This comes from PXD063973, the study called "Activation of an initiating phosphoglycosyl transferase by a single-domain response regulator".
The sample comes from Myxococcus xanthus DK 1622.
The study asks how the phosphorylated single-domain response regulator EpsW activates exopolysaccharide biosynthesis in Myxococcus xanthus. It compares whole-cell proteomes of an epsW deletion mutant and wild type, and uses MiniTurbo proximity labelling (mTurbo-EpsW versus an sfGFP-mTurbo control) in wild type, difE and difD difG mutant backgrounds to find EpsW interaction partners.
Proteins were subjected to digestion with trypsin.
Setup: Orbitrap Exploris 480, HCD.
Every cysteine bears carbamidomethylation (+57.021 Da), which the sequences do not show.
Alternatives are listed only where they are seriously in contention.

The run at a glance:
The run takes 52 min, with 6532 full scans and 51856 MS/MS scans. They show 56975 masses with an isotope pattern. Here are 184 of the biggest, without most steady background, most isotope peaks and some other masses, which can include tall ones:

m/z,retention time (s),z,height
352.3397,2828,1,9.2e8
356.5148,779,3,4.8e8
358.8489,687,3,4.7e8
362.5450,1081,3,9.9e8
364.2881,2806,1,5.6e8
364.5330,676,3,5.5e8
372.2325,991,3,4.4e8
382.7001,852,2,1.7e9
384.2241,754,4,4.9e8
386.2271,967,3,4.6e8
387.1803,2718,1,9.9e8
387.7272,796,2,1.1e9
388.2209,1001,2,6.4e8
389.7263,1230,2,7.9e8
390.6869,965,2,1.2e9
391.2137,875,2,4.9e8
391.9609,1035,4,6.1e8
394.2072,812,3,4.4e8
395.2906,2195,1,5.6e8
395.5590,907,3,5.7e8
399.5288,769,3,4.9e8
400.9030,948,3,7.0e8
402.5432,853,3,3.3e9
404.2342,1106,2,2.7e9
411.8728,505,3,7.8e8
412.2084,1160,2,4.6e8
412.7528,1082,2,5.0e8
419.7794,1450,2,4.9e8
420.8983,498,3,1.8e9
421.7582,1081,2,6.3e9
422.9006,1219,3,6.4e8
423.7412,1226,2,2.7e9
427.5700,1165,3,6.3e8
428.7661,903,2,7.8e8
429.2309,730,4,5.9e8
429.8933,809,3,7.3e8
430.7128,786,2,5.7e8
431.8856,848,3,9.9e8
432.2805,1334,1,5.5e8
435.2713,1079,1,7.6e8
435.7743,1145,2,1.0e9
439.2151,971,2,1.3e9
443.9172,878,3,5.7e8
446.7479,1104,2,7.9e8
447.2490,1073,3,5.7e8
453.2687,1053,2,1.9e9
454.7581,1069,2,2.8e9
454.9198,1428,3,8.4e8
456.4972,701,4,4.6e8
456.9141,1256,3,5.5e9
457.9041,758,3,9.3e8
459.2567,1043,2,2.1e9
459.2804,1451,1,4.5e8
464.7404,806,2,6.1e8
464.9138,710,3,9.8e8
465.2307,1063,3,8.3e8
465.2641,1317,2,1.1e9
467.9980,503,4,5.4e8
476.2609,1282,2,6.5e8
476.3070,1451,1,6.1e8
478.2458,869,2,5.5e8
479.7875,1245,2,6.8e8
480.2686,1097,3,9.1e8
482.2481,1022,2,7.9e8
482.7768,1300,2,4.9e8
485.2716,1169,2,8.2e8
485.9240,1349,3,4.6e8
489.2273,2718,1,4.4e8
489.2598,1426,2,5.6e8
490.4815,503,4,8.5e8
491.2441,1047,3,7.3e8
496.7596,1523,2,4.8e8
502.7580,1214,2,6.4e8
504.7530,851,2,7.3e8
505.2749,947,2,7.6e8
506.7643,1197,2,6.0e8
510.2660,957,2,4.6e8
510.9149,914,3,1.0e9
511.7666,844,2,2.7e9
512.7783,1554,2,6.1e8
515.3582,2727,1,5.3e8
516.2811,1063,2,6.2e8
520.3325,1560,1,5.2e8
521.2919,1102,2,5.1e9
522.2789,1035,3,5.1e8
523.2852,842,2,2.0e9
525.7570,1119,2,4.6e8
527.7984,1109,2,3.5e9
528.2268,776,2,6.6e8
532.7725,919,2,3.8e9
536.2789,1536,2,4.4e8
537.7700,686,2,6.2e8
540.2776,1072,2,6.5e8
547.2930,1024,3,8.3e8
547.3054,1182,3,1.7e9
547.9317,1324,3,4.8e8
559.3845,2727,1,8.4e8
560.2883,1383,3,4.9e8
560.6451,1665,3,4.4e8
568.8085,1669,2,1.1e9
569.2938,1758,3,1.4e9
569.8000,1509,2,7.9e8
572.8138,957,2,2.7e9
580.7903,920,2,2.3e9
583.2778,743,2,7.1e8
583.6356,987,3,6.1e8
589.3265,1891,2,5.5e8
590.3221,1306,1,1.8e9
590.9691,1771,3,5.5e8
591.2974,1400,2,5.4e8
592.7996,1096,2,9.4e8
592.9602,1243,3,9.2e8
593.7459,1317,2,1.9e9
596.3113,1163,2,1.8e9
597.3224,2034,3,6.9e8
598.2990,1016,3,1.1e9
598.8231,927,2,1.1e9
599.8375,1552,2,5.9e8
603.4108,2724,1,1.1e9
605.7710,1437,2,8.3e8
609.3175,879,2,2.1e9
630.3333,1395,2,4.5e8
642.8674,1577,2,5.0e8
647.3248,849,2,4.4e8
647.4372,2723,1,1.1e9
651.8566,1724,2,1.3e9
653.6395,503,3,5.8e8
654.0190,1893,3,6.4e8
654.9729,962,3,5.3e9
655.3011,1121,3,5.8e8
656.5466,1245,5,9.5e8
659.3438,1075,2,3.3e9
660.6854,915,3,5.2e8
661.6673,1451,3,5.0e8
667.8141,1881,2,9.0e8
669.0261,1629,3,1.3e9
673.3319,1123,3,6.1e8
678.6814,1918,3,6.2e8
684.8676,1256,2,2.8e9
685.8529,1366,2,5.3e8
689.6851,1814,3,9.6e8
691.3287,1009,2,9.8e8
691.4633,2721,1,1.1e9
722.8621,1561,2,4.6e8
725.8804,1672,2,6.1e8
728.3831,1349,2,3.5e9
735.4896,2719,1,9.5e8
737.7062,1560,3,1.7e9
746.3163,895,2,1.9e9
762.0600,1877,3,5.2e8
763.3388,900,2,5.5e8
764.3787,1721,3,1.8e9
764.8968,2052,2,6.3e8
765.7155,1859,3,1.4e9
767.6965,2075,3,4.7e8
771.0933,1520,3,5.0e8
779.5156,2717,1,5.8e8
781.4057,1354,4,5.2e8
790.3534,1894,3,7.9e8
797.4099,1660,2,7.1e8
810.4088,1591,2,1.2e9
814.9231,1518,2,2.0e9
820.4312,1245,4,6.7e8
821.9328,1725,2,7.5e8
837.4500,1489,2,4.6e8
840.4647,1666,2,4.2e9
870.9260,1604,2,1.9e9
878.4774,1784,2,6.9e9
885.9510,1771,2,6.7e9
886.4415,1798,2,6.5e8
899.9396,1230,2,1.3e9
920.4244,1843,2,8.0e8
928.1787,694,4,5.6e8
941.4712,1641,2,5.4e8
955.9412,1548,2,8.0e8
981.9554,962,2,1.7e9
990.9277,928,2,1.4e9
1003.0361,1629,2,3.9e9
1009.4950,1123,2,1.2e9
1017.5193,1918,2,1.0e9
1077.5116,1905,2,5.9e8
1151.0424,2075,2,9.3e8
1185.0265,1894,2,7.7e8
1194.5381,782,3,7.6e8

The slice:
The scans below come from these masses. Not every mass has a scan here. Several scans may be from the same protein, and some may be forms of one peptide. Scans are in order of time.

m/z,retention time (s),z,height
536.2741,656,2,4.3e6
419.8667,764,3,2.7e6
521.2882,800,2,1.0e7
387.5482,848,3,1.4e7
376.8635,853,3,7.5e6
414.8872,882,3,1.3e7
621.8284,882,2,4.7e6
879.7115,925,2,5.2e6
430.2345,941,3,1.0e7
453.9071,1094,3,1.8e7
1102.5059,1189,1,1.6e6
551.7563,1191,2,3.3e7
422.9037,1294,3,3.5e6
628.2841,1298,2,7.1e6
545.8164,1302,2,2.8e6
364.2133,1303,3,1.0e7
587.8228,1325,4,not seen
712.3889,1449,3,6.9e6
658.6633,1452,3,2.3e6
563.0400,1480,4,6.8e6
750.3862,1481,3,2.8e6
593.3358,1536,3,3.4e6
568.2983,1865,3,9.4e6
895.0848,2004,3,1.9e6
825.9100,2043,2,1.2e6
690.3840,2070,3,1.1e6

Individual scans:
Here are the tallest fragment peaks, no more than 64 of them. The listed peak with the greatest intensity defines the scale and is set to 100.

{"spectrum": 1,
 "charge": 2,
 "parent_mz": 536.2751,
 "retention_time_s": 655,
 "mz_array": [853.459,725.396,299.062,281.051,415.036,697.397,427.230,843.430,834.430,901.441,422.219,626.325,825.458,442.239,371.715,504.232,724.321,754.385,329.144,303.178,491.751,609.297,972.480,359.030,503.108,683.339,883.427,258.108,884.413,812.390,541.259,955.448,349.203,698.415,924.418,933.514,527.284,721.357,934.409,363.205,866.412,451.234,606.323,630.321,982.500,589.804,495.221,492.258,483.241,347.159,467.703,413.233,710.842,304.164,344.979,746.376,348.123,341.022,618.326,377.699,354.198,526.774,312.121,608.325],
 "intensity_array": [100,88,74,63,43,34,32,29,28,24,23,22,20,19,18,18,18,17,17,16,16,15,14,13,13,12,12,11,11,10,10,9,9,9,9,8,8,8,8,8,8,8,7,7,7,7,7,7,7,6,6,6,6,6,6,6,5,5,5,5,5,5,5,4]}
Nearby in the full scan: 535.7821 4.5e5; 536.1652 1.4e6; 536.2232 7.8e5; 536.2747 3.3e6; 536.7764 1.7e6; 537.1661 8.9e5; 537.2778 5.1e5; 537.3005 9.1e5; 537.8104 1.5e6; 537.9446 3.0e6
Shortlist:
* VADRPSVQEA (very high, 99%)
From: Glutathione S-transferase (gst, Q1CZB6)
Fragment ions: 347.159 [y3], 630.321 [y6], 901.441 [y8], 972.480 [y9], 442.239 [b4], 626.325 [b6], 725.396 [b7], 363.205 [b7^2], 853.459 [b8], 427.230 [b8^2], 982.500 [b9], 491.751 [b9^2], 329.144 [y3-H2O], 883.427 [y8-H2O], 884.413 [y8-NH3], 955.448 [y9-NH3], 608.325 [b6-H2O], 609.297 [b6-NH3], 354.198 [b7-H2O^2], 483.241 [b9-NH3^2], 825.458 [a8]

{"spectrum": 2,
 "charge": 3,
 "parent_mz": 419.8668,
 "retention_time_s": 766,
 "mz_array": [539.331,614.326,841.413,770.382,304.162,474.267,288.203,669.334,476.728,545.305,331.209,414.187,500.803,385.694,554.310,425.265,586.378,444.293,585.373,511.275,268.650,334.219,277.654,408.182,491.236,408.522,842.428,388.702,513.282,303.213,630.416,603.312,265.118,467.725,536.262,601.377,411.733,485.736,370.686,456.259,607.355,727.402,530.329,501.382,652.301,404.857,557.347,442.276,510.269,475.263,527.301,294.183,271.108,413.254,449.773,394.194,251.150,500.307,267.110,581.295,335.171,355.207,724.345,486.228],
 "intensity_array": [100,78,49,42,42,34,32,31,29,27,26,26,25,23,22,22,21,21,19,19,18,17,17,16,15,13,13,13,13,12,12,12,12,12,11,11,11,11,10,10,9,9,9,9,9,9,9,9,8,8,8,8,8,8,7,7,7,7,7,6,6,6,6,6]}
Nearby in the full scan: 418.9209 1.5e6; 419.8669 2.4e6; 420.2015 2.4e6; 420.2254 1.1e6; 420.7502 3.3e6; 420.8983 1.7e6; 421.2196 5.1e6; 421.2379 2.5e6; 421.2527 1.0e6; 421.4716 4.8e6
Shortlist:
* WTEATDEHIR (very high, 99%)
From: DNA topoisomerase (ATP-hydrolyzing) (MXAN_2483, Q1D9H0)
Fragment ions: 288.203 [y2], 425.265 [y3], 554.310 [y4], 277.654 [y4^2], 669.334 [y5], 335.171 [y5^2], 770.382 [y6], 385.694 [y6^2], 841.413 [y7], 485.736 [y8^2], 536.262 [y9^2], 268.650 [y4-H2O^2], 652.301 [y5-NH3], 476.728 [y8-H2O^2], 414.187 [precursor-NH3^3]

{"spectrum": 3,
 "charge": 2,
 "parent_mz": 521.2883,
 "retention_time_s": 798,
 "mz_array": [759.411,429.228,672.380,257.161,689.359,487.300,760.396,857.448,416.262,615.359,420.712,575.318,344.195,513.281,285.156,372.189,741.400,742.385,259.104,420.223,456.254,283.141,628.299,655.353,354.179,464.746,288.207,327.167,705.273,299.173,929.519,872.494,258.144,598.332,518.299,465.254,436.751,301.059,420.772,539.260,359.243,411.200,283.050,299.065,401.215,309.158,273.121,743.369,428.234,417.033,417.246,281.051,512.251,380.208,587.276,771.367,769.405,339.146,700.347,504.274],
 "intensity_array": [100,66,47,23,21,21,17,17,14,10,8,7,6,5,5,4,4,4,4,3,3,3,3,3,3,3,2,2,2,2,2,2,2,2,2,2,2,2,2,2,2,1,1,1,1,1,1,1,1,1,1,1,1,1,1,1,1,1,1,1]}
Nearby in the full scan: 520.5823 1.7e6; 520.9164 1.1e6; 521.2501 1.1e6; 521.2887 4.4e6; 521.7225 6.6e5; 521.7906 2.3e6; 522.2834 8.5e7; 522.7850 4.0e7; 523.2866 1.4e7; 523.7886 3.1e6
Shortlist:
* LAPANGTLER (very high, 99%)
From: Glutathione S-transferase (gst, Q1CZB6)
Fragment ions: 417.246 [y3], 518.299 [y4], 575.318 [y5], 689.359 [y6], 760.396 [y7], 857.448 [y8], 429.228 [y8^2], 464.746 [y9^2], 742.385 [y7-H2O], 743.369 [y7-NH3], 372.189 [y7-NH3^2], 420.223 [y8-H2O^2], 420.712 [y8-NH3^2], 273.121 [internal NGT], 283.141 [internal PAN], 354.179 [internal APAN]

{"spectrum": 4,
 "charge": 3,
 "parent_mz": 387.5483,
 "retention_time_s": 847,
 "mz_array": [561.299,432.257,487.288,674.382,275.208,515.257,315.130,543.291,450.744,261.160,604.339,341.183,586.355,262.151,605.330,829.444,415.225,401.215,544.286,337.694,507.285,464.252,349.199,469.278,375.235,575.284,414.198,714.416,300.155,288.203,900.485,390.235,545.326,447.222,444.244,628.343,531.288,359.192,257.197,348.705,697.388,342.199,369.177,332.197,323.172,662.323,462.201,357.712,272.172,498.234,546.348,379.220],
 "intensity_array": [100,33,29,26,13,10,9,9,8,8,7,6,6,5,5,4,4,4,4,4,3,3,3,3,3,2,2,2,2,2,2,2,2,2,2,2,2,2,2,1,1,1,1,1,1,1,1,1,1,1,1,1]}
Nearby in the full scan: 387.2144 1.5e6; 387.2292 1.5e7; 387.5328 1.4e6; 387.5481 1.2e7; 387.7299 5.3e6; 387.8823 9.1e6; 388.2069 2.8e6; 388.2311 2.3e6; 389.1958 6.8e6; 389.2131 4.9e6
Shortlist:
* FLADQVPDKK (very high, 99%)
From: Glutathione S-transferase (gst, Q1CZB6)
Fragment ions: 275.208 [y2], 390.235 [y3], 487.288 [y4], 586.355 [y5], 714.416 [y6], 357.712 [y6^2], 829.444 [y7], 415.225 [y7^2], 900.485 [y8], 450.744 [y8^2], 507.285 [y9^2], 261.160 [b2], 332.197 [b3], 447.222 [b4], 575.284 [b5], 257.197 [y2-H2O], 469.278 [y4-H2O], 697.388 [y6-NH3], 348.705 [y6-H2O^2], 349.199 [y6-NH3^2], 300.155 [internal LAD], 315.130 [internal ADQ], 341.183 [internal PDK], 414.198 [internal ADQV]

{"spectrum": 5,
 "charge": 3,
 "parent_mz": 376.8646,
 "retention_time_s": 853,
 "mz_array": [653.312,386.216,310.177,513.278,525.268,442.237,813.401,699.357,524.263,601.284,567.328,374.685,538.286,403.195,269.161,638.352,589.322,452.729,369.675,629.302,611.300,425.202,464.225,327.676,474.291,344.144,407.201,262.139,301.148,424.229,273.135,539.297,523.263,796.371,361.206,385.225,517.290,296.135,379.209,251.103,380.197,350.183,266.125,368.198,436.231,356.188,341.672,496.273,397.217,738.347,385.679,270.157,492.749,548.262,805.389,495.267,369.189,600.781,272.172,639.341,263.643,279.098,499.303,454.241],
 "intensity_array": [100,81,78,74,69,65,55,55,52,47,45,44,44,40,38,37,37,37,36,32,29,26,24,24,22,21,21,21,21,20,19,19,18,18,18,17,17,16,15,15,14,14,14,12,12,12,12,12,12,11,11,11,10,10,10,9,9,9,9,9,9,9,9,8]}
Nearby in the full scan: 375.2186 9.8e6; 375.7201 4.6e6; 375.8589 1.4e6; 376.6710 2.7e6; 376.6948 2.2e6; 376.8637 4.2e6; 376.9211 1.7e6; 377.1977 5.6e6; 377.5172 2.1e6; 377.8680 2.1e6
Shortlist:
* TTLNWAGHTK (very high, 99%)
From: Glutathione S-transferase (gst, Q1CZB6)
Fragment ions: 385.225 [y3], 442.237 [y4], 513.278 [y5], 699.357 [y6], 350.183 [y6^2], 813.401 [y7], 407.201 [y7^2], 368.198 [y3-NH3], 424.229 [y4-H2O], 495.267 [y5-H2O], 341.672 [y6-NH3^2], 796.371 [y7-NH3], 266.125 [internal AGH], 296.135 [internal GHT]

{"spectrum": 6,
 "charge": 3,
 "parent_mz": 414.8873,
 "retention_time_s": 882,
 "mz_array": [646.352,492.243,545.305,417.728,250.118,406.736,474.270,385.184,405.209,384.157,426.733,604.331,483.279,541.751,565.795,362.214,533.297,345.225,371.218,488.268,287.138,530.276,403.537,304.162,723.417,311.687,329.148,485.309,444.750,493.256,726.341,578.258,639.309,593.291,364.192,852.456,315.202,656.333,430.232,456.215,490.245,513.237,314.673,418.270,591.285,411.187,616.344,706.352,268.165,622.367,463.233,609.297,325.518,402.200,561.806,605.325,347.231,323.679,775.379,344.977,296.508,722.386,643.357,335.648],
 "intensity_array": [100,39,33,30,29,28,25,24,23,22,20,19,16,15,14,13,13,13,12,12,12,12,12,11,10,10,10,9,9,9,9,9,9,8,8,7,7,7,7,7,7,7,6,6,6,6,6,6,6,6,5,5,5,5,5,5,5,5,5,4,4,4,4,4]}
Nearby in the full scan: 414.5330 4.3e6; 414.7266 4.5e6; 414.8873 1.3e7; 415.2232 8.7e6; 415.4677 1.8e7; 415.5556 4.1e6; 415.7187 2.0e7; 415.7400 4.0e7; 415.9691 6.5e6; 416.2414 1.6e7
Shortlist:
* NYIETHGIAPK (very high, 99%)
From: DNA topoisomerase (ATP-hydrolyzing) (MXAN_2483, Q1D9H0)
Fragment ions: 315.202 [y3], 485.309 [y5], 622.367 [y6], 311.687 [y6^2], 723.417 [y7], 362.214 [y7^2], 852.456 [y8], 426.733 [y8^2], 483.279 [y9^2], 417.728 [y8-H2O^2], 474.270 [y9-H2O^2], 456.215 [b8-NH3^2], 250.118 [a2]

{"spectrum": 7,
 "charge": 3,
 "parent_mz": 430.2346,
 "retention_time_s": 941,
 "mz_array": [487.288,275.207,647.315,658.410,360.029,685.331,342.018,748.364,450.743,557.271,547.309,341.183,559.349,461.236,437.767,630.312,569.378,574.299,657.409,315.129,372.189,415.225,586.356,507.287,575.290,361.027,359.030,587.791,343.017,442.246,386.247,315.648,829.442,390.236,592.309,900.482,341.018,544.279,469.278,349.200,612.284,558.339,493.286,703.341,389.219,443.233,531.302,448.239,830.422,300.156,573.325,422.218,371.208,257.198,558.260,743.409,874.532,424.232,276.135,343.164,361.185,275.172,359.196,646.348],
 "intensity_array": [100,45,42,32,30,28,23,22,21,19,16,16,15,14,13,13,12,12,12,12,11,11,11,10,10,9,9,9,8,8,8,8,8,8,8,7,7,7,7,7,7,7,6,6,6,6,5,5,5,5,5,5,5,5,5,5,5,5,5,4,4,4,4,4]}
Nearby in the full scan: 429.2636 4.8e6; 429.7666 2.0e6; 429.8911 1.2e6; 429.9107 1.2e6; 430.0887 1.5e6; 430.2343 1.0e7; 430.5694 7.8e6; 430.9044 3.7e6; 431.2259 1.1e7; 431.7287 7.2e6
Against scan 4, the neutral mass is about 128.06 Da heavier. The peaks in common include that scan's y3, y4, y5, y7, y7^2, y8, y8^2 and y9^2. Shifted by that mass: scan 4's b2 to 389.219 (b3 here), b5 to 703.341 (b6 here).
Shortlist:
* QFLADQVPDKK (very high, 99%)
From: Glutathione S-transferase (gst, Q1CZB6)
Fragment ions: 275.207 [y2], 390.236 [y3], 487.288 [y4], 586.356 [y5], 829.442 [y7], 415.225 [y7^2], 900.482 [y8], 450.743 [y8^2], 507.287 [y9^2], 276.135 [b2], 389.219 [b3], 703.341 [b6], 257.198 [y2-H2O], 469.278 [y4-H2O], 349.200 [y6-NH3^2], 371.208 [b3-H2O], 372.189 [b3-NH3], 442.246 [b4-H2O], 443.233 [b4-NH3], 557.271 [b5-H2O], 558.260 [b5-NH3], 685.331 [b6-H2O], 424.232 [precursor-H2O^3], 300.156 [internal LAD], 315.129 [internal ADQ], 341.183 [internal PDK], 343.164 [internal DQV]

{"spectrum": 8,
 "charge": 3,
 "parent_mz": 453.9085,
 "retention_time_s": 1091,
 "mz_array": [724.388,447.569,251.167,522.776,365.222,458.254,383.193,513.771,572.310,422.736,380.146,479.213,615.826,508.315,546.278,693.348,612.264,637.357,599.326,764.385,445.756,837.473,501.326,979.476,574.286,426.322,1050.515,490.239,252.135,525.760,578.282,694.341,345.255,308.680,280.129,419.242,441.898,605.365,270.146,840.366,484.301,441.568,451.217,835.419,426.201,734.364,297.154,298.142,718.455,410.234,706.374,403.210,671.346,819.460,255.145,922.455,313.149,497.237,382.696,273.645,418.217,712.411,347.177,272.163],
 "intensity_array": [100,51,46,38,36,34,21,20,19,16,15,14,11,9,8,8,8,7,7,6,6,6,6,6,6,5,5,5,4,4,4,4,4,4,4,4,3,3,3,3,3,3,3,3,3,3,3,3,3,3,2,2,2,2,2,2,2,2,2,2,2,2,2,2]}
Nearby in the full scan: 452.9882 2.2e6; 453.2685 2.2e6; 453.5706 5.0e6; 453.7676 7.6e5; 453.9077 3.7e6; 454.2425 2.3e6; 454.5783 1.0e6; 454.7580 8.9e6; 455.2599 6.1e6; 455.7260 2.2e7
Shortlist:
* LVPAGSAAFYHAR (high, 90%)
From: DNA topoisomerase (ATP-hydrolyzing) (MXAN_2483, Q1D9H0)
Fragment ions: 546.278 [y4], 273.645 [y4^2], 693.348 [y5], 347.177 [y5^2], 764.385 [y6], 382.696 [y6^2], 835.419 [y7], 418.217 [y7^2], 922.455 [y8], 979.476 [y9], 490.239 [y9^2], 1050.515 [y10], 525.760 [y10^2], 574.286 [y11^2], 383.193 [y11^3]

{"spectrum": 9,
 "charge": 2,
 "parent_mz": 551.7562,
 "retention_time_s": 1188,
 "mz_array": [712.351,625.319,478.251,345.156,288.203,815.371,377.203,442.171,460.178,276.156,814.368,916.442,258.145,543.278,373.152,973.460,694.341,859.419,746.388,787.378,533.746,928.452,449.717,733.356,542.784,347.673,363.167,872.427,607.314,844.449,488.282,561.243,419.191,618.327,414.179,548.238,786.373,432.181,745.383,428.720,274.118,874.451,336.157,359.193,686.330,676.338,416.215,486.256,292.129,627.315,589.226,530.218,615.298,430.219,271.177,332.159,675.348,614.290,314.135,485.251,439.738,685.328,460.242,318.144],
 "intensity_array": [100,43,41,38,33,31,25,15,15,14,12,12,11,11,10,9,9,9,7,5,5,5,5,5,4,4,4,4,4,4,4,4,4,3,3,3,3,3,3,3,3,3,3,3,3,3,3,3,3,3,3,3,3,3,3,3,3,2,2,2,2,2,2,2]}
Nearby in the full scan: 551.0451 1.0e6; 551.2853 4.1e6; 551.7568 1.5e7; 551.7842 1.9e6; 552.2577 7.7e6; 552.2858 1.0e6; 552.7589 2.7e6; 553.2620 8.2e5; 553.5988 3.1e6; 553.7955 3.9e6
Shortlist:
* EGGFSFTTEK (very high, 99%)
From: Glutathione S-transferase (gst, Q1CZB6)
Fragment ions: 276.156 [y2], 377.203 [y3], 478.251 [y4], 625.319 [y5], 712.351 [y6], 859.419 [y7], 916.442 [y8], 973.460 [y9], 258.145 [y2-H2O], 359.193 [y3-H2O], 460.242 [y4-H2O], 607.314 [y5-H2O], 694.341 [y6-H2O], 347.673 [y6-H2O^2], 449.717 [y8-H2O^2], 373.152 [b4-H2O], 274.118 [internal GFS-H2O], 292.129 [internal GFS], 318.144 [internal SFT-H2O], 336.157 [internal SFT]

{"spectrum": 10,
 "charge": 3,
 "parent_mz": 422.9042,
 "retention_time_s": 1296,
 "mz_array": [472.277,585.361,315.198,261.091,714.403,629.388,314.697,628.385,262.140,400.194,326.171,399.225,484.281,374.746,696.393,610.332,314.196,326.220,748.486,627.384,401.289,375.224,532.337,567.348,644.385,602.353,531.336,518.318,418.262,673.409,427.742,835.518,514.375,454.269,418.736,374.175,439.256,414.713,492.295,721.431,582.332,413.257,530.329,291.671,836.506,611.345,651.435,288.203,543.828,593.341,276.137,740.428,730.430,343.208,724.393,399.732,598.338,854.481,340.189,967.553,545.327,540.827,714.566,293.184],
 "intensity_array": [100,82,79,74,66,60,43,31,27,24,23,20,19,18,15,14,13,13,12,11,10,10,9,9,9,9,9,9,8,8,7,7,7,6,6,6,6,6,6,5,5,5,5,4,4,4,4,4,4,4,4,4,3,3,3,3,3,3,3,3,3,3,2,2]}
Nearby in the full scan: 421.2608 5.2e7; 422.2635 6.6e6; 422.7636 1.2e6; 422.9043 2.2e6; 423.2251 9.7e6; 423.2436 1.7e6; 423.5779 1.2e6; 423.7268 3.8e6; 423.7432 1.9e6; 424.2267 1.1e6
Shortlist:
* ACSLSPHIILR (high, 90%)
From: Glutathione S-transferase (gst, Q1CZB6)
Fragment ions: 288.203 [y2], 401.289 [y3], 514.375 [y4], 651.435 [y5], 326.220 [y5^2], 748.486 [y6], 374.746 [y6^2], 835.518 [y7], 418.262 [y7^2], 518.318 [y9^2], 598.338 [y10^2], 399.225 [y10^3]

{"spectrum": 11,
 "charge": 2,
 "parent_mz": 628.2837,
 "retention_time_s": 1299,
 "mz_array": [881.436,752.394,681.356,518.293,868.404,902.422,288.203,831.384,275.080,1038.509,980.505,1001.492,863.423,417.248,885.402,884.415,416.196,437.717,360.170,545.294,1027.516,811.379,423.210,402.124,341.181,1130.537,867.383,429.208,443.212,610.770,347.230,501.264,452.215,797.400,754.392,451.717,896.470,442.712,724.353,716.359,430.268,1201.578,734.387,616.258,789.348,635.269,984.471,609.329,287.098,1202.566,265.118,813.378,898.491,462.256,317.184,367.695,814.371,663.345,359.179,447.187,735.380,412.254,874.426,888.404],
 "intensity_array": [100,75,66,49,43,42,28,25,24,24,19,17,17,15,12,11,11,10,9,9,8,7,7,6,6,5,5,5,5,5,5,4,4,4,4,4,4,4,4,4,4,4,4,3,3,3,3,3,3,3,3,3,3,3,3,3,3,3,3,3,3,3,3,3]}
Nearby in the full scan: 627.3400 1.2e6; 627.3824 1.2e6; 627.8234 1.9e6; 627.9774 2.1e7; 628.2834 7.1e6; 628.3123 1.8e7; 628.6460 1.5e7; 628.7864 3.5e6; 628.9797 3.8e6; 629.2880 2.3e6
Shortlist:
* GCGIGSDFDISK (high, 90%)
From: DNA topoisomerase (ATP-hydrolyzing) (MXAN_2483, Q1D9H0)
Fragment ions: 347.230 [y3], 462.256 [y4], 609.329 [y5], 724.353 [y6], 811.379 [y7], 868.404 [y8], 1038.509 [y10], 275.080 [b3]

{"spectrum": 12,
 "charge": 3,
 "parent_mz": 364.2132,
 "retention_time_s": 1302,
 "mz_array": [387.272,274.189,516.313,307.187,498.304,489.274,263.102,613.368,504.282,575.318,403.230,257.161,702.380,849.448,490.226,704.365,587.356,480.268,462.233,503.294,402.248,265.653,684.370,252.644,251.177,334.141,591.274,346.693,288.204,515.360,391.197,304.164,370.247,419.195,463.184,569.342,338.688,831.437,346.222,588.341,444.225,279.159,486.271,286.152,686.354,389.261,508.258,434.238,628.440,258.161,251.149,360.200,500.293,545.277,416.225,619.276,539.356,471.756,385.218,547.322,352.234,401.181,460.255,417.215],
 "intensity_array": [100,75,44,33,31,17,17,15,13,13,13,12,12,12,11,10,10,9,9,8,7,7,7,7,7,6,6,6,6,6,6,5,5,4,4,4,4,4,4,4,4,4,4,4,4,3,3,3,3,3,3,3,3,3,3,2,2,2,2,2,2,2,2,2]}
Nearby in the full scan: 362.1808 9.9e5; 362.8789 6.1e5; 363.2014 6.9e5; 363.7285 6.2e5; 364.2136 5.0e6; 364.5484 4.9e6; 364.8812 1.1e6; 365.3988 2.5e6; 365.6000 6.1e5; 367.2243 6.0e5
Shortlist:
* LKFDAELVR (very high, 99%)
From: DNA topoisomerase (ATP-hydrolyzing) (MXAN_2483, Q1D9H0)
Fragment ions: 274.189 [y2], 387.272 [y3], 516.313 [y4], 587.356 [y5], 702.380 [y6], 849.448 [y7], 489.274 [y8^2], 389.261 [b3], 504.282 [b4], 252.644 [b4^2], 575.318 [b5], 704.365 [b6], 257.161 [y2-NH3], 370.247 [y3-NH3], 498.304 [y4-H2O], 569.342 [y5-H2O], 684.370 [y6-H2O], 831.437 [y7-H2O], 416.225 [y7-H2O^2], 480.268 [y8-H2O^2], 486.271 [b4-H2O], 279.159 [b5-H2O^2], 686.354 [b6-H2O], 547.322 [a5], 263.102 [internal FD], 334.141 [internal FDA], 391.197 [internal KFD], 462.233 [internal KFDA], 463.184 [internal FDAE]

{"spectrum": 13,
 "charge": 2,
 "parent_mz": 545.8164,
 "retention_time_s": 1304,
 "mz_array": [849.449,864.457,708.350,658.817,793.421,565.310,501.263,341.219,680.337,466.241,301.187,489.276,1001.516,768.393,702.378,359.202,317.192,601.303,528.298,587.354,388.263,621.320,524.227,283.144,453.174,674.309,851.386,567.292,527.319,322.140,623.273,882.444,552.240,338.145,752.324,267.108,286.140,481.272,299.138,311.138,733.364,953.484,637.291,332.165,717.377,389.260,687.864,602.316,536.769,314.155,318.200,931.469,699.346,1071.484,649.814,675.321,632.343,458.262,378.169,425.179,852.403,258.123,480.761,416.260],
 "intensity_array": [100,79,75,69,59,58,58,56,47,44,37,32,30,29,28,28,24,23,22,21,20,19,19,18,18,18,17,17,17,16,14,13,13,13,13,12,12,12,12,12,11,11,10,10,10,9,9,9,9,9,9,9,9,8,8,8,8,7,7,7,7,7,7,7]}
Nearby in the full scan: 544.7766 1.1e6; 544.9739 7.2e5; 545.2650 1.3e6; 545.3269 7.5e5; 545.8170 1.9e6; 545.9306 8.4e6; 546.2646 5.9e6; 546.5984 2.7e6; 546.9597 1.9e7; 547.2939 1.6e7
The same neutral mass as scan 12, in a different charge state and at about the same time. The peaks in common include scan 12's b3, y5, y6, y7 and y8^2.
Shortlist:
* LKFDAELVR (high, 90%)
From: DNA topoisomerase (ATP-hydrolyzing) (MXAN_2483, Q1D9H0)
Fragment ions: 587.354 [y5], 702.378 [y6], 849.449 [y7], 489.276 [y8^2], 389.260 [b3], 480.761 [y8-NH3^2]

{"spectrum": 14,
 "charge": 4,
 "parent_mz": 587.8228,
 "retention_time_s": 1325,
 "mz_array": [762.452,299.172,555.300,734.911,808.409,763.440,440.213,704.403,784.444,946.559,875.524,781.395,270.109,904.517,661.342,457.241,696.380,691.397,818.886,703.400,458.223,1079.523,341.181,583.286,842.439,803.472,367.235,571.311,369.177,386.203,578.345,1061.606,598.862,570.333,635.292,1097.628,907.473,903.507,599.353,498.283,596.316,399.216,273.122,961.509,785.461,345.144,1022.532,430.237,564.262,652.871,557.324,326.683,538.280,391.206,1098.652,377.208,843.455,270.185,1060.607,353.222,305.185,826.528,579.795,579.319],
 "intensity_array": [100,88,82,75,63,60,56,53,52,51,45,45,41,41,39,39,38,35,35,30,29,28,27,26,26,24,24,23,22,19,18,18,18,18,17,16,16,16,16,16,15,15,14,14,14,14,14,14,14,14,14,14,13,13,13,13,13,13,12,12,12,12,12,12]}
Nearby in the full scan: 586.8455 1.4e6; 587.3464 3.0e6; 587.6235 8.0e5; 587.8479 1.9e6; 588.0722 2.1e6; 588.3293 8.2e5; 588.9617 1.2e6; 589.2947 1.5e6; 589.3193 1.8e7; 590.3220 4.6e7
Shortlist:
* GRLNNPEVSGQVDGVLRPALEK (high, 90%)
From: DNA topoisomerase (ATP-hydrolyzing) (MXAN_2483, Q1D9H0)
Fragment ions: 557.324 [y5], 826.528 [y7], 1097.628 [y10], 598.862 [y11^2], 691.397 [y13^2], 734.911 [y14^2], 784.444 [y15^2], 555.300 [b5], 326.683 [b6^2], 781.395 [b7], 391.206 [b7^2], 538.280 [b5-NH3], 273.122 [internal SGQ], 440.213 [internal NPEV], 498.283 [internal RLNN]

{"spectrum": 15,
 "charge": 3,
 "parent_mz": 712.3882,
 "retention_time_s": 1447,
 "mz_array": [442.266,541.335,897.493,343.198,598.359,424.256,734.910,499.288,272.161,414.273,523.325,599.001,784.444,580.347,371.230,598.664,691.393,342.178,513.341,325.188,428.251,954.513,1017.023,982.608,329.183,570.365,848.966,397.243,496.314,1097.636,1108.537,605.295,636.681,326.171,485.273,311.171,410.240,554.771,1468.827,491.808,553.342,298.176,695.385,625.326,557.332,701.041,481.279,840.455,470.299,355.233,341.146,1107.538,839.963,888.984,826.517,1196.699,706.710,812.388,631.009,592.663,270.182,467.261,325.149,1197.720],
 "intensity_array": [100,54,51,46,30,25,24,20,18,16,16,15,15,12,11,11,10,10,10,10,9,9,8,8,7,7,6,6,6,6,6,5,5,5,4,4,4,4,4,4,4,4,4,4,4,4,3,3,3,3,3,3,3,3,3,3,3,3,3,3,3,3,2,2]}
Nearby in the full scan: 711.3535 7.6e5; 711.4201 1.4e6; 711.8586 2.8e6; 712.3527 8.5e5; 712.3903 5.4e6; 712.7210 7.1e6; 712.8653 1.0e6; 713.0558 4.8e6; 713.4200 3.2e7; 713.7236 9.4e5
Against scan 14, the neutral mass is about 213.12 Da lighter. Recurring here: that scan's y5, y7, y10, y13^2, y14^2 and y15^2. Shifted by that mass: scan 14's b5 to 342.178 (b3 here).
Shortlist:
* LNNPEVSGQVDGVLRPALEK (very high, 99%)
From: DNA topoisomerase (ATP-hydrolyzing) (MXAN_2483, Q1D9H0)
Fragment ions: 557.332 [y5], 826.517 [y7], 982.608 [y9], 491.808 [y9^2], 1097.636 [y10], 1196.699 [y11], 691.393 [y13^2], 1468.827 [y14], 734.910 [y14^2], 784.444 [y15^2], 848.966 [y16^2], 897.493 [y17^2], 598.664 [y17^3], 954.513 [y18^2], 636.681 [y18^3], 342.178 [b3], 371.230 [y3-H2O], 442.266 [y4-H2O], 839.963 [y16-H2O^2], 840.455 [y16-NH3^2], 888.984 [y17-NH3^2], 325.149 [b3-NH3], 706.710 [precursor-NH3^3], 270.182 [internal GVL], 326.171 [internal PEV], 341.146 [internal NPE], 599.001 [y17^3 M+1]

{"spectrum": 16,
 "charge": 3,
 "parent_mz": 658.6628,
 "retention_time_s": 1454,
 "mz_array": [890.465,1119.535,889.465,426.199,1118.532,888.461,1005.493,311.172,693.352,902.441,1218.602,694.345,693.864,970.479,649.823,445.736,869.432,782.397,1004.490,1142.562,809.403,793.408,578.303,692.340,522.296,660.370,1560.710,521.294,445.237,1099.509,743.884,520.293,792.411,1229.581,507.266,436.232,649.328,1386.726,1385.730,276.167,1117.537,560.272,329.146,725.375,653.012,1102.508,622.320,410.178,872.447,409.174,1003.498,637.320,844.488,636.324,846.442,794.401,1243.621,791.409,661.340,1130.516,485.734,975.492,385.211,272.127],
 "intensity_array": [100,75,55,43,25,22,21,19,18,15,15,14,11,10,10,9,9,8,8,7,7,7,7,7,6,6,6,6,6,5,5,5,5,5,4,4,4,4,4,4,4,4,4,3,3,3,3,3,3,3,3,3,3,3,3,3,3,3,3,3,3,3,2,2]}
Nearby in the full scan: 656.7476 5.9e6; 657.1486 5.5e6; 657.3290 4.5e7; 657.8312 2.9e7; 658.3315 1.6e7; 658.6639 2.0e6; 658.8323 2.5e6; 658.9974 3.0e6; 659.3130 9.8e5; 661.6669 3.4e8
Shortlist:
* GLGEMTPDELKETTLDPK (low, 60%)
* other (low, 40%)
From: DNA topoisomerase (ATP-hydrolyzing) (MXAN_2483, Q1D9H0), if the peptide is right
Fragment ions: 1385.730 [y12], 693.352 [y12^2], 743.884 [y13^2], 809.403 [y14^2], 902.441 [y16^2], 636.324 [y11-NH3^2], 692.340 [b13-H2O^2], 1386.726 [y12 M+1]
Probable co-eluting peptide: PVNDPVGDMLTR, 2+, precursor 657.33. Ions: 276.167 [y2], 311.172 [b3], 426.199 [b4], 520.293 [y4], 622.320 [b6], 791.409 [y7], 888.461 [y8]

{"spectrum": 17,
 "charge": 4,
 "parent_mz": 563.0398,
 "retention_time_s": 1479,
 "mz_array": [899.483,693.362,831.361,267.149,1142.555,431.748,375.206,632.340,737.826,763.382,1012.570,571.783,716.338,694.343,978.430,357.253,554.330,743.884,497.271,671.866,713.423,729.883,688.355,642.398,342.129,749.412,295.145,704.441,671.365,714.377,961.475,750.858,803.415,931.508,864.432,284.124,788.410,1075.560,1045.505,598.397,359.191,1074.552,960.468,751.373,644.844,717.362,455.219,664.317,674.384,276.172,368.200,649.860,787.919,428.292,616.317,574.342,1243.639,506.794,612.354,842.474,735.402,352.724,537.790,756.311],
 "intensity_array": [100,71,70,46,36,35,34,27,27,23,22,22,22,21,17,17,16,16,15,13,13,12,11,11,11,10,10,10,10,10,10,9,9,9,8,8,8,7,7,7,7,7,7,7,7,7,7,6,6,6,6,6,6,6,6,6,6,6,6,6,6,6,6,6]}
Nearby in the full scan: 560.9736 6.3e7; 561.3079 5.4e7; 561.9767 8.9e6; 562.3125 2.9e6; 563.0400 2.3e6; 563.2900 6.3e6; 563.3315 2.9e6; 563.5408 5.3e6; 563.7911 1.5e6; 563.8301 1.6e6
Shortlist:
* FKGLGEMTPDELKETTLDPK (high, 90%)
From: DNA topoisomerase (ATP-hydrolyzing) (MXAN_2483, Q1D9H0)
Fragment ions: 359.191 [y3], 674.384 [y6], 803.415 [y7], 931.508 [y8], 644.844 [y11^2], 693.362 [y12^2], 743.884 [y13^2], 276.172 [b2], 632.340 [b6], 763.382 [b7], 864.432 [b8], 961.475 [b9], 342.129 [internal PDE]

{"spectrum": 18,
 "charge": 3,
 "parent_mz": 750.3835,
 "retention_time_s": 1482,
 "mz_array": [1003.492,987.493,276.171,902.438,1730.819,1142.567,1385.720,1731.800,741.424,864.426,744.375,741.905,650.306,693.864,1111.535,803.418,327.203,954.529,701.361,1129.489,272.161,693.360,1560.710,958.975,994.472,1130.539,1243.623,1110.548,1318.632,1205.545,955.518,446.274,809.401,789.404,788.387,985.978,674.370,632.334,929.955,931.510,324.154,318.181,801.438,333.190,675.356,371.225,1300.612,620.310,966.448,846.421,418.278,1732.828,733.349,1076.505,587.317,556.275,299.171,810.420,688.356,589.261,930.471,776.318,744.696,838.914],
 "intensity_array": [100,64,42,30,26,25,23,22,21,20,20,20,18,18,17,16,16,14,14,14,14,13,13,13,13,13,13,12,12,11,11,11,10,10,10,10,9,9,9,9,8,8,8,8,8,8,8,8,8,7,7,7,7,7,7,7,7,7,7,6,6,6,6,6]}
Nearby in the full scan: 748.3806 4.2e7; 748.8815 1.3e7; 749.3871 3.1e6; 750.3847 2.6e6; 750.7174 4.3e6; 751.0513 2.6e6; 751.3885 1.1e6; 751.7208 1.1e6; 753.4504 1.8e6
The same neutral mass as scan 17, in a different charge state and at about the same time. Recurring here: that scan's b2, b6, b8, y6, y7, y8 and y12^2.
Shortlist:
* FKGLGEMTPDELKETTLDPK (very high, 99%)
From: DNA topoisomerase (ATP-hydrolyzing) (MXAN_2483, Q1D9H0)
Fragment ions: 674.370 [y6], 803.418 [y7], 931.510 [y8], 587.317 [y10^2], 1385.720 [y12], 693.360 [y12^2], 809.401 [y14^2], 902.438 [y16^2], 958.975 [y17^2], 987.493 [y18^2], 701.361 [y19^3], 276.171 [b2], 333.190 [b3], 446.274 [b4], 632.334 [b6], 864.426 [b8], 1076.505 [b10], 1205.545 [b11], 1318.632 [b12], 788.387 [b14^2], 838.914 [b15^2], 1003.492 [b18^2], 846.421 [b8-H2O], 1300.612 [b12-H2O], 994.472 [b18-H2O^2], 418.278 [a4], 744.375 [precursor-H2O^3], 744.696 [precursor-NH3^3], 371.225 [internal ELK], 693.864 [y12^2 M+1]

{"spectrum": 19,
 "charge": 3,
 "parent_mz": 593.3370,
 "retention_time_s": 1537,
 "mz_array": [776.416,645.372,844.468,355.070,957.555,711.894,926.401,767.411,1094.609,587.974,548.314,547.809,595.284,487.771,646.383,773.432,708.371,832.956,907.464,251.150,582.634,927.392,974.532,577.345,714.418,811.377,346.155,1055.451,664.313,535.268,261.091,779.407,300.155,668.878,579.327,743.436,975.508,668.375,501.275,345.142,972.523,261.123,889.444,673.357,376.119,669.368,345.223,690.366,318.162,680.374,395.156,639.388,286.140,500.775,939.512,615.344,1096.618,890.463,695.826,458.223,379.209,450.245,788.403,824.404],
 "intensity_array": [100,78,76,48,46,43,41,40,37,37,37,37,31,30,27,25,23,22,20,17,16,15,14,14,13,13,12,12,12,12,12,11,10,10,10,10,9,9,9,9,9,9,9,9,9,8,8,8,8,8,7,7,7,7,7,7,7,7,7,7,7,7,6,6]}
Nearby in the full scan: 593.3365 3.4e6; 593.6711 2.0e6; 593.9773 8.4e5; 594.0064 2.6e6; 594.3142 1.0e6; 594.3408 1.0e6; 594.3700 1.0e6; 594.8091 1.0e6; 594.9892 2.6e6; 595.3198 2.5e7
Shortlist:
* LIESGAIHIAQPPLYR (very high, 99%)
From: DNA topoisomerase (ATP-hydrolyzing) (MXAN_2483, Q1D9H0)
Fragment ions: 548.314 [y4], 645.372 [y5], 773.432 [y6], 844.468 [y7], 957.555 [y8], 1094.609 [y9], 547.809 [y9^2], 668.375 [y12^2], 711.894 [y13^2], 776.416 [y14^2], 832.956 [y15^2], 767.411 [y14-H2O^2], 251.150 [internal IH], 345.142 [internal ESGA], 379.209 [internal GAIH], 450.245 [internal HIAQ], 668.878 [y12^2 M+1]

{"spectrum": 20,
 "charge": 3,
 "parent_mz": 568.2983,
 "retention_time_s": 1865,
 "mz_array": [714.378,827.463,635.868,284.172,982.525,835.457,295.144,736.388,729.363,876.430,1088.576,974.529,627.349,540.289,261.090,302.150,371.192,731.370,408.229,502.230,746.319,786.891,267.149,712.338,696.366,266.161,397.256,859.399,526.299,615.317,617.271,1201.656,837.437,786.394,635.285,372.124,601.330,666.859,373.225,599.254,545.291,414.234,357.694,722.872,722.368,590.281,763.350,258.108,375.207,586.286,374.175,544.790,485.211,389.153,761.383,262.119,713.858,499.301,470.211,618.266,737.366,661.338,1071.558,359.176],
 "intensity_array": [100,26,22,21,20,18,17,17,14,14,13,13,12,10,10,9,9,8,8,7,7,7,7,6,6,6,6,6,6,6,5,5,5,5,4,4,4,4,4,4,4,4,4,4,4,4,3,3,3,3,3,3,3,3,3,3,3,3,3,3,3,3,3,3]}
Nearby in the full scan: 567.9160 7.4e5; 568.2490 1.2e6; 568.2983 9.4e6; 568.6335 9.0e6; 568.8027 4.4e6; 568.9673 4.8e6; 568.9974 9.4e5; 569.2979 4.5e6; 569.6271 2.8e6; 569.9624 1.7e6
Shortlist:
* LQEMLNFISTEIHK (very high, 99%)
From: Glutathione S-transferase (gst, Q1CZB6)
Fragment ions: 284.172 [y2], 397.256 [y3], 526.299 [y4], 627.349 [y5], 714.378 [y6], 357.694 [y6^2], 827.463 [y7], 414.234 [y7^2], 974.529 [y8], 1088.576 [y9], 544.790 [y9^2], 1201.656 [y10], 601.330 [y10^2], 666.859 [y11^2], 731.370 [y12^2], 371.192 [b3], 502.230 [b4], 615.317 [b5], 729.363 [b6], 876.430 [b7], 266.161 [y2-H2O], 696.366 [y6-H2O], 1071.558 [y9-NH3], 722.368 [y12-H2O^2], 786.394 [y13-H2O^2], 786.891 [y13-NH3^2], 485.211 [b4-NH3], 712.338 [b6-NH3], 859.399 [b7-NH3], 258.108 [internal QE], 261.090 [internal EM], 262.119 [internal NF], 359.176 [internal MLN], 374.175 [internal EML], 545.291 [y9^2 M+1], 722.872 [y12-H2O^2 M+1]

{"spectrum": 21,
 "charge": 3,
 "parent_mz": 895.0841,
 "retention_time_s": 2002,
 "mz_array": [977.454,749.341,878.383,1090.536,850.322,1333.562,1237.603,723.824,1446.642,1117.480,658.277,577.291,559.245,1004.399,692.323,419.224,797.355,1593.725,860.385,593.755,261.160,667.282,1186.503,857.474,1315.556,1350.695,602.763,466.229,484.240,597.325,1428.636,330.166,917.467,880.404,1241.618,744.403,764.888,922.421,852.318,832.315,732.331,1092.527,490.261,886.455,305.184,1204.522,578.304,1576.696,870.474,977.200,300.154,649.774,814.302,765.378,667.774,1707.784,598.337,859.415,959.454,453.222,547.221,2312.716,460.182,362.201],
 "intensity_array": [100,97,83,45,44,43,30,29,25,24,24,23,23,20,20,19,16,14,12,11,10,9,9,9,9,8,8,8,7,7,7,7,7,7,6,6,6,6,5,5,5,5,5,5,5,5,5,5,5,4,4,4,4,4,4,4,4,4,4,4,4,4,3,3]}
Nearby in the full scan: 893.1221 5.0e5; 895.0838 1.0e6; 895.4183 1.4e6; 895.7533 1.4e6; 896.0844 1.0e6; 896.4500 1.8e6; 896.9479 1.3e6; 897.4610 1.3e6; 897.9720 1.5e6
Shortlist:
* LADCSSTDPGLSELFIVEGDSAGGSAK (very high, 99%)
From: DNA topoisomerase (ATP-hydrolyzing) (MXAN_2483, Q1D9H0)
Fragment ions: 305.184 [y3], 362.201 [y4], 419.224 [y5], 490.261 [y6], 577.291 [y7], 692.323 [y8], 749.341 [y9], 878.383 [y10], 977.454 [y11], 1090.536 [y12], 1237.603 [y13], 1350.695 [y14], 917.467 [y19^2], 300.154 [b3], 460.182 [b4], 547.221 [b5], 850.322 [b8], 1004.399 [b10], 1117.480 [b11], 1204.522 [b12], 1333.562 [b13], 1446.642 [b14], 1593.725 [b15], 860.385 [y10-H2O], 959.454 [y11-H2O], 832.315 [b8-H2O], 1186.503 [b12-H2O], 1315.556 [b13-H2O], 1428.636 [b14-H2O], 261.160 [internal LF], 330.166 [internal LSE], 484.240 [internal PGLSE], 597.325 [internal PGLSEL]

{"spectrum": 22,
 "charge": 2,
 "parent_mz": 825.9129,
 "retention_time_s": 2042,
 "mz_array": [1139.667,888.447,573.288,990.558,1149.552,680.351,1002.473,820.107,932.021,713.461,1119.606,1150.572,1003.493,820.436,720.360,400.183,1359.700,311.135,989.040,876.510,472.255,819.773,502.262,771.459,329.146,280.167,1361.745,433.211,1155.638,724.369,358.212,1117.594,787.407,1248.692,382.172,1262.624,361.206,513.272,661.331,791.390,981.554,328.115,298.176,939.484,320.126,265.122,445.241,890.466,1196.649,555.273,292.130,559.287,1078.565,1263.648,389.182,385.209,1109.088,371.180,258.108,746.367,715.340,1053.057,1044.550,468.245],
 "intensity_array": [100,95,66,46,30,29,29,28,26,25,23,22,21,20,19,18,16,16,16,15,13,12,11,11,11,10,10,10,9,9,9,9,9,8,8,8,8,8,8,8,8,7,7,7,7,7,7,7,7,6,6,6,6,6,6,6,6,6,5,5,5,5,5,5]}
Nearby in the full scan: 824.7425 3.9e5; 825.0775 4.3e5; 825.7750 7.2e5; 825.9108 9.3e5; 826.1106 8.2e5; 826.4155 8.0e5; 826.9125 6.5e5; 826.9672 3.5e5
Shortlist:
* GFSPLFNPAFPDDVK (very high, 99%)
From: Glutathione S-transferase (gst, Q1CZB6)
Fragment ions: 361.206 [y3], 573.288 [y5], 720.360 [y6], 791.390 [y7], 888.447 [y8], 1002.473 [y9], 1149.552 [y10], 1262.624 [y11], 1359.700 [y12], 680.351 [y12^2], 292.130 [b3], 389.182 [b4], 502.262 [b5], 555.273 [y5-H2O], 715.340 [y13-NH3^2], 280.167 [internal SPL-H2O], 298.176 [internal SPL], 328.115 [internal PDD], 358.212 [internal PLF], 472.255 [internal PLFN]

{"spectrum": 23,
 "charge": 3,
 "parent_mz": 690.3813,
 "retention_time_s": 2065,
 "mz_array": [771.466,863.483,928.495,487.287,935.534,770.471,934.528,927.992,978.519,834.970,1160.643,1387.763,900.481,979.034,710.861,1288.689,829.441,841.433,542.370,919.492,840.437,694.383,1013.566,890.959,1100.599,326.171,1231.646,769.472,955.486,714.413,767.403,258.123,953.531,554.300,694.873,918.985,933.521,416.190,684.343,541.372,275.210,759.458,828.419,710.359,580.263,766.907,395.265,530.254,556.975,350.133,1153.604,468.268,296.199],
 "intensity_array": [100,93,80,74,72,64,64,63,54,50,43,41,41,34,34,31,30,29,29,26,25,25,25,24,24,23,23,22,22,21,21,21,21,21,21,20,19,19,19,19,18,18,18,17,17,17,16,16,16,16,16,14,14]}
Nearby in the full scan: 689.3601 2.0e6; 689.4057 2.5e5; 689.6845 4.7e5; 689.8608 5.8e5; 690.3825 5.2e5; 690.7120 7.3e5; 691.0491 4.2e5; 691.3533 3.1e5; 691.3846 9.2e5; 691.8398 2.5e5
Compared with scan 7, the neutral mass is about 780.44 Da heavier. Shared peaks include that scan's y2, y4, y7 and y8.
Shortlist:
* LTEGPAIVQFLADQVPDKK (very high, 99%)
From: Glutathione S-transferase (gst, Q1CZB6)
Fragment ions: 275.210 [y2], 487.287 [y4], 714.413 [y6], 829.441 [y7], 900.481 [y8], 1013.566 [y9], 1160.643 [y10], 1288.689 [y11], 1387.763 [y12], 694.383 [y12^2], 834.970 [y15^2], 863.483 [y16^2], 927.992 [y17^2], 978.519 [y18^2], 918.985 [y17-H2O^2], 919.492 [y17-NH3^2], 326.171 [b3-H2O], 928.495 [y17^2 M+1]

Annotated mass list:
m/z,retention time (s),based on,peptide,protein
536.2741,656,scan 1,VADRPSVQEA,gst
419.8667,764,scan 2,WTEATDEHIR,DNA topoisomerase (ATP-hydrolyzing) (Q1D9H0)
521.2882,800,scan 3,LAPANGTLER,gst
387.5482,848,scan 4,FLADQVPDKK,gst
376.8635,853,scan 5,TTLNWAGHTK,gst
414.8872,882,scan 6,NYIETHGIAPK,DNA topoisomerase (ATP-hydrolyzing) (Q1D9H0)
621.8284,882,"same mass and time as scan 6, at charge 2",NYIETHGIAPK,DNA topoisomerase (ATP-hydrolyzing) (Q1D9H0)
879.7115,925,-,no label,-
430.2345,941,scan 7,QFLADQVPDKK,gst
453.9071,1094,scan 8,LVPAGSAAFYHAR,DNA topoisomerase (ATP-hydrolyzing) (Q1D9H0)
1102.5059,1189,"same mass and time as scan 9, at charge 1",EGGFSFTTEK,gst
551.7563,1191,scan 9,EGGFSFTTEK,gst
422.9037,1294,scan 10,ACSLSPHIILR,gst
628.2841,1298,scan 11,GCGIGSDFDISK,DNA topoisomerase (ATP-hydrolyzing) (Q1D9H0)
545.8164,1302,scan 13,LKFDAELVR,DNA topoisomerase (ATP-hydrolyzing) (Q1D9H0)
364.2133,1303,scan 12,LKFDAELVR,DNA topoisomerase (ATP-hydrolyzing) (Q1D9H0)
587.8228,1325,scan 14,GRLNNPEVSGQVDGVLRPALEK,DNA topoisomerase (ATP-hydrolyzing) (Q1D9H0)
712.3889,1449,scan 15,LNNPEVSGQVDGVLRPALEK,DNA topoisomerase (ATP-hydrolyzing) (Q1D9H0)
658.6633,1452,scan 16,GLGEMTPDELKETTLDPK (uncertain),"DNA topoisomerase (ATP-hydrolyzing) (Q1D9H0), if the peptide is right"
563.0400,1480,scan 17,FKGLGEMTPDELKETTLDPK,DNA topoisomerase (ATP-hydrolyzing) (Q1D9H0)
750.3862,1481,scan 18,FKGLGEMTPDELKETTLDPK,DNA topoisomerase (ATP-hydrolyzing) (Q1D9H0)
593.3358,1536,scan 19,LIESGAIHIAQPPLYR,DNA topoisomerase (ATP-hydrolyzing) (Q1D9H0)
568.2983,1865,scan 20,LQEMLNFISTEIHK,gst
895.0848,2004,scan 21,LADCSSTDPGLSELFIVEGDSAGGSAK,DNA topoisomerase (ATP-hydrolyzing) (Q1D9H0)
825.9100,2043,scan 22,GFSPLFNPAFPDDVK,gst
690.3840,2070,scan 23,LTEGPAIVQFLADQVPDKK,gst

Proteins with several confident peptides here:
- Scans 1, 3, 4, 5, 7, 9, 10, 20, 22 and 23: 10 peptides of Glutathione S-transferase (gst, Q1CZB6). These scans cover residues 9-29, 63-91, 94-122, 160-169 and 185-194 of its 202 residues.
- Scans 2, 6, 8, 11, 12, 13, 14, 15, 17, 18, 19 and 21: 10 peptides of DNA topoisomerase (ATP-hydrolyzing) (MXAN_2483, Q1D9H0). These scans cover residues 183-191, 242-254, 266-275, 303-313, 345-366, 415-441, 483-494, 528-543 and 578-597 of its 643 residues. Scan 16 may belong here too.